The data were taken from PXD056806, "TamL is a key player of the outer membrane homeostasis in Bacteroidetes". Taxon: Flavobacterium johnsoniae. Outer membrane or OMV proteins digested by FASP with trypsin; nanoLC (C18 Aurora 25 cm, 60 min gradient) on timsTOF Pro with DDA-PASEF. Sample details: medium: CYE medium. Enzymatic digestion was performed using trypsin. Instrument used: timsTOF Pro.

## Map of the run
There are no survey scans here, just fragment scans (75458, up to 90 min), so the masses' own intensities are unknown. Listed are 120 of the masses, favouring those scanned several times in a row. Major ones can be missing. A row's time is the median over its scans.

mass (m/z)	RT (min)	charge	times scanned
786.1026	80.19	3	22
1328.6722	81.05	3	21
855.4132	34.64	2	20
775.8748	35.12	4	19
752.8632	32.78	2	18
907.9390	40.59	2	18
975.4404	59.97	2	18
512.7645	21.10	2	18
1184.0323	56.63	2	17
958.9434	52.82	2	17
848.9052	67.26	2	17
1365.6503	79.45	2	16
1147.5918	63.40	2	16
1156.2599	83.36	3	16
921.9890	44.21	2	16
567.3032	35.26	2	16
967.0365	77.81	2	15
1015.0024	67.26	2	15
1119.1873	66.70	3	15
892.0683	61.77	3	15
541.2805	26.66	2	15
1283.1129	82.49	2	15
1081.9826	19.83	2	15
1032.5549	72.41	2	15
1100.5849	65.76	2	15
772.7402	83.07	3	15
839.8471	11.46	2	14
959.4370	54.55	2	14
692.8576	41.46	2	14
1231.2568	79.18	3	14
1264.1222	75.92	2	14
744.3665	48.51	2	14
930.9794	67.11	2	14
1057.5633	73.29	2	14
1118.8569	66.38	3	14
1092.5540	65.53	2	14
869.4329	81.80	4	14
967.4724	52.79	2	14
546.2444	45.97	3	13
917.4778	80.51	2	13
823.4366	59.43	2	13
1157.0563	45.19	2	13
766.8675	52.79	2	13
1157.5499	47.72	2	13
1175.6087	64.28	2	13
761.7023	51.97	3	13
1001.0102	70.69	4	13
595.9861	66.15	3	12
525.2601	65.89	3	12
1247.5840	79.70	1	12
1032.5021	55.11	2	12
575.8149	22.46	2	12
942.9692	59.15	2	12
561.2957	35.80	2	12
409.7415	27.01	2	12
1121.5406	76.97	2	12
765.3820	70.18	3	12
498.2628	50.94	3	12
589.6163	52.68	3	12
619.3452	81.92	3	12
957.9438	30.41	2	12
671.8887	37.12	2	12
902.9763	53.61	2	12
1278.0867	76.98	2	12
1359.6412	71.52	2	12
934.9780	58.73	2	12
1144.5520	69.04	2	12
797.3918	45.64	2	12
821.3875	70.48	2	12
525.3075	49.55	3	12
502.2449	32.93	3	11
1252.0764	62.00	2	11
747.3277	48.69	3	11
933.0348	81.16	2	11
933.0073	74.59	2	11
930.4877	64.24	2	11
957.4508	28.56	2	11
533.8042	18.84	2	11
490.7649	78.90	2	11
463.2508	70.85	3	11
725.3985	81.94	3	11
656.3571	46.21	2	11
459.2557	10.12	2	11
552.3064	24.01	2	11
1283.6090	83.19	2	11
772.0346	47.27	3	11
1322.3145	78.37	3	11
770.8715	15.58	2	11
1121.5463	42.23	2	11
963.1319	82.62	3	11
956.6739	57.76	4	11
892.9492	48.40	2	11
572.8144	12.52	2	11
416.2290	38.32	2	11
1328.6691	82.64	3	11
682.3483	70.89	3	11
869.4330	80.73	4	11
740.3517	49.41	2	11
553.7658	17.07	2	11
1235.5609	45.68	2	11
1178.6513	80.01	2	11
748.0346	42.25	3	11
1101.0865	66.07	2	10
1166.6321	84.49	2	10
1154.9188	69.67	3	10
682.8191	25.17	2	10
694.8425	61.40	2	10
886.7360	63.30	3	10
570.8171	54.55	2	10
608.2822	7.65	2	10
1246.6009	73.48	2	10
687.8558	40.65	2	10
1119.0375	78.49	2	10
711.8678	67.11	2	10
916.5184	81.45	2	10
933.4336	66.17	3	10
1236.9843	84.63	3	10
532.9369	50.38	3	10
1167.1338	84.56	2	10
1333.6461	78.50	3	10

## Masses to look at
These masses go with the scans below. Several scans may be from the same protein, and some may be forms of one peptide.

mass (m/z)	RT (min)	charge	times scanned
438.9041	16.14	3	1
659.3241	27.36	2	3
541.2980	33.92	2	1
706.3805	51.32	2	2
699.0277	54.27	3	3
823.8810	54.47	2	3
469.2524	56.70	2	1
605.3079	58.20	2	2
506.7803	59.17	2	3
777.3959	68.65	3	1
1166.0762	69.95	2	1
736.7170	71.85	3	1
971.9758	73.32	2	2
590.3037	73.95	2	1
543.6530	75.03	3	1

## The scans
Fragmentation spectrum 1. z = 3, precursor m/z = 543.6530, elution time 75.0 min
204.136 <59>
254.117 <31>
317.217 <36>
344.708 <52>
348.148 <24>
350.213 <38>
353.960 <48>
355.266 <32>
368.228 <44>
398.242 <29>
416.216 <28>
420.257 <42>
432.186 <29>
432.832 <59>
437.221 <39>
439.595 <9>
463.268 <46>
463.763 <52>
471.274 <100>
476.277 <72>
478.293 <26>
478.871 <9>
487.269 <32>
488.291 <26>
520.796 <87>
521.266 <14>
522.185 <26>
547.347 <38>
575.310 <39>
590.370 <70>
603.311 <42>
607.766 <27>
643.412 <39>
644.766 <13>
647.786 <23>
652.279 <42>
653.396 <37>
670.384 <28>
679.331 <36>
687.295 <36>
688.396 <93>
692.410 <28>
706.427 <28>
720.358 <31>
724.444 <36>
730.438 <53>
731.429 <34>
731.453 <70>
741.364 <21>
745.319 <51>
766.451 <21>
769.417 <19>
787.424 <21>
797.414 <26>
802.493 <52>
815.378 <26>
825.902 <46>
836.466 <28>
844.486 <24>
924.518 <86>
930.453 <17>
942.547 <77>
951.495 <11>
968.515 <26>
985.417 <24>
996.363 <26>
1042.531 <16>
Labelled peaks:
- 204.136: y2
- 317.217: y3
- 643.412: y6
- 730.438: y7
- 844.486: y8
- 471.274: y9(2+)
- 355.266: b3
- 688.396: b6
- 344.708: b6(2+)
- 924.518: y9-NH3
- 670.384: b6-H2O
- 968.515: b9-H2O
Candidate: IKLAFDPNSVLNIGK - 99%

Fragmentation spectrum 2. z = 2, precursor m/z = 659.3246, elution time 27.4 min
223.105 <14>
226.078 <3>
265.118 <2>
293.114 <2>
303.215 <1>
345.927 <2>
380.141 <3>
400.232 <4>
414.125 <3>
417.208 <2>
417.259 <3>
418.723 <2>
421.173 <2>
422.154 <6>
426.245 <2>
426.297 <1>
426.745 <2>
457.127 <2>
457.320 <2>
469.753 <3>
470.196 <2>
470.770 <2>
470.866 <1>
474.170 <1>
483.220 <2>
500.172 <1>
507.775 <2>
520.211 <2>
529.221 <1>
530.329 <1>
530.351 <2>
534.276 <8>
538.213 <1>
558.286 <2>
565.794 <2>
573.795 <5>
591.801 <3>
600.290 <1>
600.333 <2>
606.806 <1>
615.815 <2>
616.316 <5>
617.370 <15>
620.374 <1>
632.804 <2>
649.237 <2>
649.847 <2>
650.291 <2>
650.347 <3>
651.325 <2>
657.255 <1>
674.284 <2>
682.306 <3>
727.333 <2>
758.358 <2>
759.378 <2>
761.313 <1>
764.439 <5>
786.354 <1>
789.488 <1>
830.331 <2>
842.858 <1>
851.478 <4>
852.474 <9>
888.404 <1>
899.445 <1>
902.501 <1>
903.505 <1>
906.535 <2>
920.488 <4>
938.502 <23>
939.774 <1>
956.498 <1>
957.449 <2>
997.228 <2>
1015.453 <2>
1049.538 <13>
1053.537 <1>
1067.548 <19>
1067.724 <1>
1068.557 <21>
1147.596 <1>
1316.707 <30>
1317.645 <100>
Labelled peaks:
- 303.215: y2
- 417.259: y3
- 530.351: y4
- 617.370: y5
- 764.439: y6
- 851.478: y7
- 426.245: y7(2+)
- 938.502: y8
- 469.753: y8(2+)
- 1067.548: y9
- 534.276: y9(2+)
- 615.815: y10(2+)
- 380.141: b3
- 1015.453: b9
- 400.232: y3-NH3
- 920.488: y8-H2O
- 1049.538: y9-H2O
- 606.806: y10-H2O(2+)
- 223.105: a2
- 1317.645: p
- 1068.557: y9 M+1
Candidate: SYESSFSINKR - 99%

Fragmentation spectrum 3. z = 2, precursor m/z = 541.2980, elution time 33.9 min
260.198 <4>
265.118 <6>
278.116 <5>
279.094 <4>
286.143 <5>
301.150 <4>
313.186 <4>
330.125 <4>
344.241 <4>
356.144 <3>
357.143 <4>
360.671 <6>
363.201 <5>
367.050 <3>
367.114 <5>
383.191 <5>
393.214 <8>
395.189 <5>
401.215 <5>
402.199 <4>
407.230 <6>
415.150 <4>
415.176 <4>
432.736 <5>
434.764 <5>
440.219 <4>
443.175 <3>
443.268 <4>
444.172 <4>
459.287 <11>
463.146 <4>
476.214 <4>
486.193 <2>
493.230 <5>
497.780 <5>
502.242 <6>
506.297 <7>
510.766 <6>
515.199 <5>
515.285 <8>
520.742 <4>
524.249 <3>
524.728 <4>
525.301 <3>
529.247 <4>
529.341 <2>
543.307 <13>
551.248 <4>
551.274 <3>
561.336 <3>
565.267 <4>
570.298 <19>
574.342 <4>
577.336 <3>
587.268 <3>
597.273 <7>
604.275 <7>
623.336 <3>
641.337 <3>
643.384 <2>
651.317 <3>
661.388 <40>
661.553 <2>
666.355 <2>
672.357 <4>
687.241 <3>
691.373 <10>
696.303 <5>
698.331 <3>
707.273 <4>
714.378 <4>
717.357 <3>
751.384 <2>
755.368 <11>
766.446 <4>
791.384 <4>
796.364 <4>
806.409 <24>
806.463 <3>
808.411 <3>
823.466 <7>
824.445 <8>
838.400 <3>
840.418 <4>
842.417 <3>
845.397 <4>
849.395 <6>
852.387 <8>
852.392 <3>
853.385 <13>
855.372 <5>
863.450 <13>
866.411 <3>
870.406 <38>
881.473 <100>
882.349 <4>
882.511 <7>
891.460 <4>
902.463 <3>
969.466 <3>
Labelled peaks:
- 260.198: y2
- 459.287: y4
- 661.388: y6
- 824.445: y7
- 881.473: y8
- 497.780: y9(2+)
- 543.307: y5-NH3
- 643.384: y6-H2O
- 863.450: y8-H2O
- 301.150: internal-TQA
- 313.186: internal-QAL
- 402.199: internal-TTQA
Candidate: SLGYTTQALK - 99%

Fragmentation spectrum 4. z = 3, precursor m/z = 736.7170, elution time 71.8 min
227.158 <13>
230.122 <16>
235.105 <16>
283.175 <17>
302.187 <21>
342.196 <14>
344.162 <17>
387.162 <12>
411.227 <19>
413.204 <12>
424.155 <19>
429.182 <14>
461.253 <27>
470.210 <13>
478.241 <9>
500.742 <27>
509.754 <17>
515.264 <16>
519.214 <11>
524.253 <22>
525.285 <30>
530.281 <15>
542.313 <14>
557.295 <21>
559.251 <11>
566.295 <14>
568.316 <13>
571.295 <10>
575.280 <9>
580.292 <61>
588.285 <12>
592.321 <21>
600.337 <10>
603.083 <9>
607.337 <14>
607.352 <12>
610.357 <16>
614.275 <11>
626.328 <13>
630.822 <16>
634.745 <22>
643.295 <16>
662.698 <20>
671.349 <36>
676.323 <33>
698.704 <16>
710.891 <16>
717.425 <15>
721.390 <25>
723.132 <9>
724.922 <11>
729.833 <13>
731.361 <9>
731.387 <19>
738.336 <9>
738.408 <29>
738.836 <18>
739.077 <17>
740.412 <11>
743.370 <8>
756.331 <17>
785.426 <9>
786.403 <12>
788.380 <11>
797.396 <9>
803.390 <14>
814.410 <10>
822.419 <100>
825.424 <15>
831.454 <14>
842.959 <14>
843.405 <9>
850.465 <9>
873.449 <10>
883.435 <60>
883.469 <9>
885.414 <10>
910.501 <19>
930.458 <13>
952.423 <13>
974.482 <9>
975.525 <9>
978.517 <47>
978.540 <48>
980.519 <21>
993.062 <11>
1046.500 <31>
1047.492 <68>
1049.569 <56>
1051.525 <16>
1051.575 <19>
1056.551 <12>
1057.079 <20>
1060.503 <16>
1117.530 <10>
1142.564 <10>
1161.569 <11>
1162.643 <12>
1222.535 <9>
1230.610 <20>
Labelled peaks:
- 411.227: y3
- 607.352: y5
- 721.390: y6
- 461.253: y8(2+)
- 978.517: y9
- 1049.569: y10
- 525.285: y10(2+)
- 1162.643: y11
- 671.349: b6
- 883.435: b8
- 1046.500: b9
- 580.292: b10(2+)
- 1230.610: b11
- 571.295: b10-H2O(2+)
Candidate: VLGHYTPDYLAGVTNT(-18.01)LTYK - 30%

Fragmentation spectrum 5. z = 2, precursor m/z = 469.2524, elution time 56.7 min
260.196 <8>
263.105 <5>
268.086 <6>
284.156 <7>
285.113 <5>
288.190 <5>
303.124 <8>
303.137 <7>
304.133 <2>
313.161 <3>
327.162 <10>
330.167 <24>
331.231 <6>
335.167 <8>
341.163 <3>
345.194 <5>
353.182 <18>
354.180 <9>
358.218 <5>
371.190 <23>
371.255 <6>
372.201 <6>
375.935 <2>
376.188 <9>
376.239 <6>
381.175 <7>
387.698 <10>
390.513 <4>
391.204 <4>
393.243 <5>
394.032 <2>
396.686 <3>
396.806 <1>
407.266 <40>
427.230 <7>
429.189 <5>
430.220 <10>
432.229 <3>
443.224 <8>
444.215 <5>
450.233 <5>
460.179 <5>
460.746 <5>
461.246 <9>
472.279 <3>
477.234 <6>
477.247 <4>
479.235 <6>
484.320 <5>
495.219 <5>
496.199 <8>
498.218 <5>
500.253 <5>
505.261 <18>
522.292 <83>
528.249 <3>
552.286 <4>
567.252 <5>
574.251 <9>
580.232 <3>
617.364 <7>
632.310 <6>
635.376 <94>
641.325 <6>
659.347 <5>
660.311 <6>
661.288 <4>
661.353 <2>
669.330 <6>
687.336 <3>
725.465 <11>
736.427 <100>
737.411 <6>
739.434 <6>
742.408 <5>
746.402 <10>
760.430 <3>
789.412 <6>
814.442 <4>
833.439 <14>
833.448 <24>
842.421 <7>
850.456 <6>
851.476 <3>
Labelled peaks:
- 260.196: y2
- 407.266: y3
- 522.292: y4
- 635.376: y5
- 736.427: y6
- 850.456: y7
- 505.261: y4-NH3
- 617.364: y5-H2O
- 833.439: y7-NH3
- 660.311: b6-H2O
- 661.288: b6-NH3
- 460.746: p-NH3(2+)
- 330.167: internal-TLD
- 376.188: internal-LDF
- 477.234: internal-TLDF
Candidate: SNTLDFLK - 99%

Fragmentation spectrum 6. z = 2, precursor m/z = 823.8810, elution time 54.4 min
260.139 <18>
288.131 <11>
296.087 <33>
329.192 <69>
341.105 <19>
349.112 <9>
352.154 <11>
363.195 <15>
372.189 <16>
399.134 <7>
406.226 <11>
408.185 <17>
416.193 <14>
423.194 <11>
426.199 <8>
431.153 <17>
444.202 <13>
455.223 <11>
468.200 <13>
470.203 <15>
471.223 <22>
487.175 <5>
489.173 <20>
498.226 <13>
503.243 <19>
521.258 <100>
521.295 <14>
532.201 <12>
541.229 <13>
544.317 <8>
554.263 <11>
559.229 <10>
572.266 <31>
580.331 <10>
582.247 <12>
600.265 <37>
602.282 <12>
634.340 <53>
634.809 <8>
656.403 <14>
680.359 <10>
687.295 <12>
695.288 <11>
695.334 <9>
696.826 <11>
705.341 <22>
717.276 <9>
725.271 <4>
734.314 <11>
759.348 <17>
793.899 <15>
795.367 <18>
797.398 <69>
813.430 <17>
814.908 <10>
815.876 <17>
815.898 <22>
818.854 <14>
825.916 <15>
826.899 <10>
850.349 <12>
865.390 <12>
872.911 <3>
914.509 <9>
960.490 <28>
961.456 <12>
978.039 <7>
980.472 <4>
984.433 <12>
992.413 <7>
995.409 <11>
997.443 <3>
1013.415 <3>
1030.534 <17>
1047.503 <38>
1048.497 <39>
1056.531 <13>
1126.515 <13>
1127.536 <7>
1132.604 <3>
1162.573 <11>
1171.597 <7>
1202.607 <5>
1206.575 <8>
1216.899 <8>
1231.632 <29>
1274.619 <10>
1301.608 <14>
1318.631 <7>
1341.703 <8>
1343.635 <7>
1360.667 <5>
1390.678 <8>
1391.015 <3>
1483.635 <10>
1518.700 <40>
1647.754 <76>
Labelled peaks:
- 406.226: y4
- 521.258: y5
- 634.340: y6
- 797.398: y7
- 1047.503: y9
- 1274.619: y12
- 695.334: y13(2+)
- 1518.700: y14
- 795.367: y15(2+)
- 487.175: b6
- 600.265: b7
- 687.295: b8
- 850.349: b9
- 1013.415: b10
- 1126.515: b11
- 503.243: y5-H2O
- 582.247: b7-H2O
- 995.409: b10-H2O
- 1483.635: b15-NH3
- 572.266: a7
Candidate: GAEN(+0.98)GGLSYYLDGTTK - 98%

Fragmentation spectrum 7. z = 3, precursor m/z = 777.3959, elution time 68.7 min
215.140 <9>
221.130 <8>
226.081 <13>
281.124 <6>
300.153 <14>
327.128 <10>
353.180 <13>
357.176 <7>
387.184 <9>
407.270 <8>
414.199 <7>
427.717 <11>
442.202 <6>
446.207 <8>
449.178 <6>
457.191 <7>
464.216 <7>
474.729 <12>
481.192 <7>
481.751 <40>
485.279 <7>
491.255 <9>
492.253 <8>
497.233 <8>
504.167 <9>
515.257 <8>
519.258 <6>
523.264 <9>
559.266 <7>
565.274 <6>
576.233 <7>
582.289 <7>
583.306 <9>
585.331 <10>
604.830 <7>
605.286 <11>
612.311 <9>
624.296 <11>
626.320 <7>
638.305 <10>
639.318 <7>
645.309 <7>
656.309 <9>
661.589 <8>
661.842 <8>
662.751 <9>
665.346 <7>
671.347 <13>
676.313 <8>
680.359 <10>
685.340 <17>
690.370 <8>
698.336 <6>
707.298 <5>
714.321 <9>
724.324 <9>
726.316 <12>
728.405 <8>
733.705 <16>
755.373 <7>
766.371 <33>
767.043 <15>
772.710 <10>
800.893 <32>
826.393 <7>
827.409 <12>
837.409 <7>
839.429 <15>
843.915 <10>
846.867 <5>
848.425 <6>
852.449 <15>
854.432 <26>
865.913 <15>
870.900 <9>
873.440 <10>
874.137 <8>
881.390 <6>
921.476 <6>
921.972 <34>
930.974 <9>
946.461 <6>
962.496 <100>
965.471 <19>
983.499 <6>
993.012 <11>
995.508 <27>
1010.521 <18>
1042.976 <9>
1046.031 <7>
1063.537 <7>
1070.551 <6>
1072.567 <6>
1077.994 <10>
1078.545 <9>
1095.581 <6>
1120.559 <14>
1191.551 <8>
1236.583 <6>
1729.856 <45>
Labelled peaks:
- 638.305: y5
- 766.371: y6
- 962.496: y8
- 481.751: y8(2+)
- 1063.537: y9
- 1120.559: y10
- 442.202: b4
- 612.311: b6
- 854.432: b8
- 1095.581: b10
- 519.258: y4-H2O
- 848.425: y7-NH3
- 523.264: y9-H2O(2+)
- 993.012: y18-H2O(2+)
- 724.324: b7-NH3
- 837.409: b8-NH3
- 965.471: b9-NH3
- 1078.545: b10-NH3
- 300.153: internal-GIE
- 357.176: internal-QLD
- 387.184: internal-LDGT
- 414.199: internal-NGIE
Candidate: VNNNGIEIQLDGTPVQTENFK - 90%

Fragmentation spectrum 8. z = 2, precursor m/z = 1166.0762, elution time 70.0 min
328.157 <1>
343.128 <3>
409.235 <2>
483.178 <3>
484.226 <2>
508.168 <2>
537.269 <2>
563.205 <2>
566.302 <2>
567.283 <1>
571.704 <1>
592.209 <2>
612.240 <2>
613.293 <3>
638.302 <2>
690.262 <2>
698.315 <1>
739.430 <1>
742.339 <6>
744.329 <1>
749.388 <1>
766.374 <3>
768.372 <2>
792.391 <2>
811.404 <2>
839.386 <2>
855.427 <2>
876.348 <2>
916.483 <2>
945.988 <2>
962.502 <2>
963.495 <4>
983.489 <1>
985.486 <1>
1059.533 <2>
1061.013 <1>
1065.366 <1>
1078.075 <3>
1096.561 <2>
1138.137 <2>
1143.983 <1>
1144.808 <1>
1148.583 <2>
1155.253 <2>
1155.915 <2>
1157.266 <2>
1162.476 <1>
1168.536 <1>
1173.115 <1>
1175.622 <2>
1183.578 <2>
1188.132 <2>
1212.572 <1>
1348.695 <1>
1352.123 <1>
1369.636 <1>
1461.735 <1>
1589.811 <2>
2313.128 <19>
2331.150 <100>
Compared with scan 7, the neutral mass is about 0.97 Da heavier. The peaks in common include scan 7's y5, y6 and y8. Moved by the same mass: that scan's b6 to 613.293, b10 to 1096.561.
Labelled peaks:
- 537.269: y4
- 638.302: y5
- 766.374: y6
- 962.502: y8
- 1348.695: y12
- 1589.811: y14
- 916.483: y16(2+)
- 1059.533: y19(2+)
- 328.157: b3
- 613.293: b6
- 742.339: b7
- 855.427: b8
- 983.489: b9
- 1096.561: b10
- 1369.636: b13
- 483.178: b5-NH3
- 2331.150: p
Candidate: VNNN(+0.98)GIEIQLDGTPVQTENFK - 80% or VNN(+0.98)NGIEIQLDGTPVQTENFK - 10%
Localization is not certain.

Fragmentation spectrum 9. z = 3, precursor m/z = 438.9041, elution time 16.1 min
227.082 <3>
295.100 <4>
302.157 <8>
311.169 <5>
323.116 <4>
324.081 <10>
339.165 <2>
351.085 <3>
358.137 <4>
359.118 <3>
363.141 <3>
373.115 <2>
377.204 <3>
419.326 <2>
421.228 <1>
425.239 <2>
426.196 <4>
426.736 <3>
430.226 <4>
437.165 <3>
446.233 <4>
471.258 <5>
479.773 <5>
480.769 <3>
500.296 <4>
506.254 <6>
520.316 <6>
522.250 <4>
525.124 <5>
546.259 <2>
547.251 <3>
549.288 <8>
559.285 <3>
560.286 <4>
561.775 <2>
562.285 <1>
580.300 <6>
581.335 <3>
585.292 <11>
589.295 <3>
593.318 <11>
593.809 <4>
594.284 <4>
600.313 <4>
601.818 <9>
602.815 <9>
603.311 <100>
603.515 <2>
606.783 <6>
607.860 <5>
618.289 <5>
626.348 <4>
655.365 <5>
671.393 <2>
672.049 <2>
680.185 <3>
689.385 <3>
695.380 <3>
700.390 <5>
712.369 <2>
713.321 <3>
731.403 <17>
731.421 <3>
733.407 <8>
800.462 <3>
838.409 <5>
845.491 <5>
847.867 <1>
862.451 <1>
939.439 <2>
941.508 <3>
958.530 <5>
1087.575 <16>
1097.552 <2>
Labelled peaks:
- 506.254: y4
- 603.311: y5
- 302.157: y5(2+)
- 731.403: y6
- 958.530: y8
- 479.773: y8(2+)
- 1087.575: y9
- 585.292: y5-H2O
- 941.508: y8-NH3
- 471.258: y8-NH3(2+)
- 339.165: b3-H2O
- 695.380: b6-NH3
- 562.285: b10-NH3(2+)
- 358.137: internal-NEN
Candidate: LNENLKPETTR - 99%

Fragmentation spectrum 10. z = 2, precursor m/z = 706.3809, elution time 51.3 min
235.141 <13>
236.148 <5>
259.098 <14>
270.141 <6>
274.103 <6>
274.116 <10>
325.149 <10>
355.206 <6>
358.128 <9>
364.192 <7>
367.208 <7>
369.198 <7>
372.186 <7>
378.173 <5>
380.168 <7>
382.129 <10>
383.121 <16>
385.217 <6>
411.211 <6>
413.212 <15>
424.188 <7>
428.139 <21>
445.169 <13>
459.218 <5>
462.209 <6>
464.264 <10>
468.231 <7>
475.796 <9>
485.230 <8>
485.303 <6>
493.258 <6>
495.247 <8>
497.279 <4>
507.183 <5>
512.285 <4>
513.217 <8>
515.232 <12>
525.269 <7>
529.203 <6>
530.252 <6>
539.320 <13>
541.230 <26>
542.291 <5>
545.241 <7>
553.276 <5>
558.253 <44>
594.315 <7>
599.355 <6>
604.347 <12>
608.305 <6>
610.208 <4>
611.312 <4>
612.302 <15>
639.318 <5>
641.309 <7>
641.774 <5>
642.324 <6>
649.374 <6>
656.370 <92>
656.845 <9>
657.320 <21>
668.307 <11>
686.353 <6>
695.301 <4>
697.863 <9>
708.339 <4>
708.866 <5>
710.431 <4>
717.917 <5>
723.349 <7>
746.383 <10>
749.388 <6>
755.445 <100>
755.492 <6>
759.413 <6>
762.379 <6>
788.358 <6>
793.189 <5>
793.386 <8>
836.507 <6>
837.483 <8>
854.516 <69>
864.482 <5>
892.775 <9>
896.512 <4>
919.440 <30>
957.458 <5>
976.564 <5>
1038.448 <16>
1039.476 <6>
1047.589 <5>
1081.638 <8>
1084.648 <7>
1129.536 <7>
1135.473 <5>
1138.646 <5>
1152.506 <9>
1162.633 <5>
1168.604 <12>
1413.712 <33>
Labelled peaks:
- 599.355: y6
- 656.370: y7
- 755.445: y8
- 854.516: y9
- 1081.638: y11
- 1138.646: y12
- 274.103: b3
- 445.169: b5
- 558.253: b6
- 657.320: b7
- 1168.604: b13
- 837.483: y9-NH3
- 475.796: y10-NH3(2+)
- 604.347: y13-H2O(2+)
- 428.139: b5-NH3
- 541.230: b6-NH3
- 639.318: b7-H2O
- 697.863: p-NH3(2+)
- 372.186: internal-SGNI
Candidate: DASGNIVVGANGLPK - 99%

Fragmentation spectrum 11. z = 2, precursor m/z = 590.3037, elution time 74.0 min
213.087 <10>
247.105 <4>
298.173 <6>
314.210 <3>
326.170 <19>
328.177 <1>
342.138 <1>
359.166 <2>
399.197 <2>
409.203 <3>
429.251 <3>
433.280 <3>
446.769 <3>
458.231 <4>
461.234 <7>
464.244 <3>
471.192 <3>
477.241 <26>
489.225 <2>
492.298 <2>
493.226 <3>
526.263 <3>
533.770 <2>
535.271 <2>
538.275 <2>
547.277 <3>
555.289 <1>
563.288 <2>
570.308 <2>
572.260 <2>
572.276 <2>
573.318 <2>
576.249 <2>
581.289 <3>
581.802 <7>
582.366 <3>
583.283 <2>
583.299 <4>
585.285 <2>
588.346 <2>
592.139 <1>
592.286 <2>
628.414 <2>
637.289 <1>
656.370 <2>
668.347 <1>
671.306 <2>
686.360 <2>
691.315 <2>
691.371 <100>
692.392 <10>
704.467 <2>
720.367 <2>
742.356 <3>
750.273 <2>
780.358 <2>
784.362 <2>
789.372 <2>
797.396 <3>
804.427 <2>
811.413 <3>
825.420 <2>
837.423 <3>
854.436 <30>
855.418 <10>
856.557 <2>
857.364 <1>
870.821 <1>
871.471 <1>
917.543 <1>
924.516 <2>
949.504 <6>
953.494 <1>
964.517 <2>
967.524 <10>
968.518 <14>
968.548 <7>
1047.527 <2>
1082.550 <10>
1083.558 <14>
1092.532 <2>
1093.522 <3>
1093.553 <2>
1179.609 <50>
Labelled peaks:
- 477.241: y4
- 691.371: y6
- 854.436: y7
- 967.524: y8
- 1082.550: y9
- 213.087: b2
- 326.170: b3
- 359.166: y3-NH3
- 949.504: y8-H2O
- 572.276: b5-H2O
- 298.173: a3
- 493.226: internal-DLYT
Candidate: PDLYTLTNSR - 99%

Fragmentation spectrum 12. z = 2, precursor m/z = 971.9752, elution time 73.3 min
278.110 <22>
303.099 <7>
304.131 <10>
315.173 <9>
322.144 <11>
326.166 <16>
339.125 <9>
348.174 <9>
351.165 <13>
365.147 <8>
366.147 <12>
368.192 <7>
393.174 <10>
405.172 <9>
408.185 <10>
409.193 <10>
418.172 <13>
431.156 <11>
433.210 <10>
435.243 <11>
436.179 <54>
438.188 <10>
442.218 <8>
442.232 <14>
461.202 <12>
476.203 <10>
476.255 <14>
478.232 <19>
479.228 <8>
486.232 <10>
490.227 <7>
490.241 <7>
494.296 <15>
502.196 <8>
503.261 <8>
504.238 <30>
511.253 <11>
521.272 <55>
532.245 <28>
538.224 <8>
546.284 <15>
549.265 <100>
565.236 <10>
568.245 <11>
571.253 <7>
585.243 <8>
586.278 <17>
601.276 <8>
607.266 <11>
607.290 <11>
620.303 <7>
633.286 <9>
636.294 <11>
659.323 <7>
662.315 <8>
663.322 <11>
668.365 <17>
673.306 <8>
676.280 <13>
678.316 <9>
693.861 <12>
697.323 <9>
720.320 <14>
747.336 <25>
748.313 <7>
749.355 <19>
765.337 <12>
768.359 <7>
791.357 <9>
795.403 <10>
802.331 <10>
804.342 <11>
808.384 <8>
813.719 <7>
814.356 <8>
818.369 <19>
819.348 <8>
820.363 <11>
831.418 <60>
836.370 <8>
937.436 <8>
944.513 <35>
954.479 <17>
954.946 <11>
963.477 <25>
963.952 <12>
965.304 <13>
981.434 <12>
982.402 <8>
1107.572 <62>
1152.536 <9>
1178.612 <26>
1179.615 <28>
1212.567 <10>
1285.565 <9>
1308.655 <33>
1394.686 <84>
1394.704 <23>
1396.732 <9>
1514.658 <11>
Labelled peaks:
- 494.296: y4
- 668.365: y6
- 831.418: y7
- 944.513: y8
- 1107.572: y9
- 1178.612: y10
- 1394.686: y12
- 322.144: b3
- 436.179: b4
- 549.265: b5
- 636.294: b6
- 765.337: b7
- 836.370: b8
- 304.131: b3-H2O
- 418.172: b4-H2O
- 532.245: b5-NH3
- 747.336: b7-H2O
- 748.313: b7-NH3
- 818.369: b8-H2O
- 819.348: b8-NH3
- 981.434: b9-H2O
- 982.402: b9-NH3
- 408.185: a4
- 521.272: a5
- 808.384: a8
- 963.477: p-NH3(2+)
- 278.110: internal-YN
- 365.147: internal-SYN
- 478.232: internal-SYNI
- 511.253: internal-AYIY
- 1179.615: y10 M+1
Candidate: ASYNISEAYIYSSTFVK - 99%

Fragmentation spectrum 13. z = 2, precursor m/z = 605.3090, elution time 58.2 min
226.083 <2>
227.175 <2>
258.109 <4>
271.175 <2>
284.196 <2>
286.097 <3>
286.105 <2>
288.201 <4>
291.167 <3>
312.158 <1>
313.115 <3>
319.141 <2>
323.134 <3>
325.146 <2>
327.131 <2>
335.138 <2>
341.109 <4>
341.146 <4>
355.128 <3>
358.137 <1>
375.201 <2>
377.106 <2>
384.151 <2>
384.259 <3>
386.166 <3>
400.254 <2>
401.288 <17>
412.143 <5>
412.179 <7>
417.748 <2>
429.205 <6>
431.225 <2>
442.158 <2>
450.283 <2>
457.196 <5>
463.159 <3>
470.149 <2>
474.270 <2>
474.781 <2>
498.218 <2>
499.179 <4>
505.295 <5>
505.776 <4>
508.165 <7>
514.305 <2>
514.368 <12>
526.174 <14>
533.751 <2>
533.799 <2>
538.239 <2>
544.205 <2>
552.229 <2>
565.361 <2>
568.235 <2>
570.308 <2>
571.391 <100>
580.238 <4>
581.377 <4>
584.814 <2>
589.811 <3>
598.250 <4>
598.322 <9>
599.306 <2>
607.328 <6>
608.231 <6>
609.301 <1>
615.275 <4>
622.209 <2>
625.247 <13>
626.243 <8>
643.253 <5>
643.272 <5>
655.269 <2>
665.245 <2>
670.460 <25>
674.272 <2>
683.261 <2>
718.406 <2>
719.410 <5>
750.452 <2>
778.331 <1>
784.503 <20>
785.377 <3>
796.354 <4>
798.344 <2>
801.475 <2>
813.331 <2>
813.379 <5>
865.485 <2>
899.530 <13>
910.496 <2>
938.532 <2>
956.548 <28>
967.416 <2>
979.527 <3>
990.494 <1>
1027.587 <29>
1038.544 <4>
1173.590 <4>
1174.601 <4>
Labelled peaks:
- 291.167: y3
- 718.406: y7
- 865.485: y8
- 979.527: y9
- 327.131: b3-H2O
Candidate: ETNFLNSLSGK - 90%

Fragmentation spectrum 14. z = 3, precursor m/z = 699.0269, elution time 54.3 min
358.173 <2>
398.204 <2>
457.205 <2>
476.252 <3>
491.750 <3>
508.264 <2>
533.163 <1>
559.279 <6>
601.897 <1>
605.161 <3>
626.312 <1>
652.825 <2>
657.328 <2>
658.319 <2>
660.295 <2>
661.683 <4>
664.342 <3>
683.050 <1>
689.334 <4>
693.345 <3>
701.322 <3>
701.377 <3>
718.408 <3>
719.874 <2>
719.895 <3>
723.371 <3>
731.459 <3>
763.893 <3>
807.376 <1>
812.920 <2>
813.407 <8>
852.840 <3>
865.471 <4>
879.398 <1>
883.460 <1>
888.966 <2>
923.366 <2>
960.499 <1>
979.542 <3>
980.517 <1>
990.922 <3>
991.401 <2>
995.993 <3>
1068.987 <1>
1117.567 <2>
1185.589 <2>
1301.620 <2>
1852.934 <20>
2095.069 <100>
Labelled peaks:
- 718.408: y7
- 865.471: y8
- 719.874: y13(2+)
- 812.920: y15(2+)
- 1852.934: y17
- 358.173: b3
- 657.328: b6
- 508.264: b9(2+)
- 689.334: b12(2+)
- 701.377: y7-NH3
- 693.345: p-NH3(3+)
- 2095.069: p
Candidate: NKDIADTKETNFLNSLSGK - 90%

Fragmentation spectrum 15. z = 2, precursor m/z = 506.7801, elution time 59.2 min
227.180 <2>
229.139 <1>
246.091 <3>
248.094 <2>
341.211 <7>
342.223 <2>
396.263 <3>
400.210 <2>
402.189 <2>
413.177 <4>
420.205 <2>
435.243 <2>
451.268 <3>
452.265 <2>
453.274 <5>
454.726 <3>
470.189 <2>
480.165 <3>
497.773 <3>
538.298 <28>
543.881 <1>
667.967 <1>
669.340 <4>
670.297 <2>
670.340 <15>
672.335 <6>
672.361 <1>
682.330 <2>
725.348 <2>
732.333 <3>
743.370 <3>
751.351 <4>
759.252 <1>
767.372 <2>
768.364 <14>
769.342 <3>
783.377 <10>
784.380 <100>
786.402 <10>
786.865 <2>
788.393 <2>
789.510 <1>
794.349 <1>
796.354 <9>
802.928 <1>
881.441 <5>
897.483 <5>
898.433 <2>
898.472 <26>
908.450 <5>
Labelled peaks: no ion series assigned
Candidate: not identified

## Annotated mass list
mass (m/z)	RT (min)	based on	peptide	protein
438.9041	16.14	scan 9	LNENLKPETTR	SusC-like TonB-dependent receptor (A5FBC3)
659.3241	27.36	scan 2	SYESSFSINKR	sprC
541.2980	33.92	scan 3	SLGYTTQALK	SusC-like TonB-dependent receptor (A5FBC3)
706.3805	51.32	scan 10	DASGNIVVGANGLPK	SusC-like TonB-dependent receptor (A5FBC3)
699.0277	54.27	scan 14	NKDIADTKETNFLNSLSGK	SusC-like TonB-dependent receptor (A5FBC3)
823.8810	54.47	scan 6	GAEN(+0.98)GGLSYYLDGTTK	SusC-like TonB-dependent receptor (A5FBC3) (or a close relative)
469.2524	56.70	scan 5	SNTLDFLK	SusC-like TonB-dependent receptor (A5FBC3)
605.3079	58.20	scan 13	ETNFLNSLSGK	SusC-like TonB-dependent receptor (A5FBC3)
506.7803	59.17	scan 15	not assigned	-
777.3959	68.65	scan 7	VNNNGIEIQLDGTPVQTENFK	SusC-like TonB-dependent receptor (A5FBC3)
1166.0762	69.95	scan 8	VNNN(+0.98)GIEIQLDGTPVQTENFK (site uncertain)	SusC-like TonB-dependent receptor (A5FBC3)
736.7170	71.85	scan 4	VLGHYTPDYLAGVTNT(-18.01)LTYK (only a guess)	SusC-like TonB-dependent receptor (A5FBC3), if the peptide is right
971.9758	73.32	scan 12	ASYNISEAYIYSSTFVK	SusC-like TonB-dependent receptor (A5FBC3)
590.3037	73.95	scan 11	PDLYTLTNSR	SusC-like TonB-dependent receptor (A5FBC3)
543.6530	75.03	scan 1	IKLAFDPNSVLNIGK	D-lactate dehydrogenase (Cytochrome) (A5FI06)

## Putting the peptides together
- Scans 3, 5, 6, 7, 8, 9, 10, 11, 12, 13 and 14: 10 peptides of SusC-like TonB-dependent receptor (Fjoh_4500, A5FBC3). These scans cover residues 126-154, 571-580, 649-656, 696-706, 757-777, 832-846, 910-925 and 967-983 of its 1058 residues. 1 of the peptides could also come from a close relative. Scan 4 may belong here too.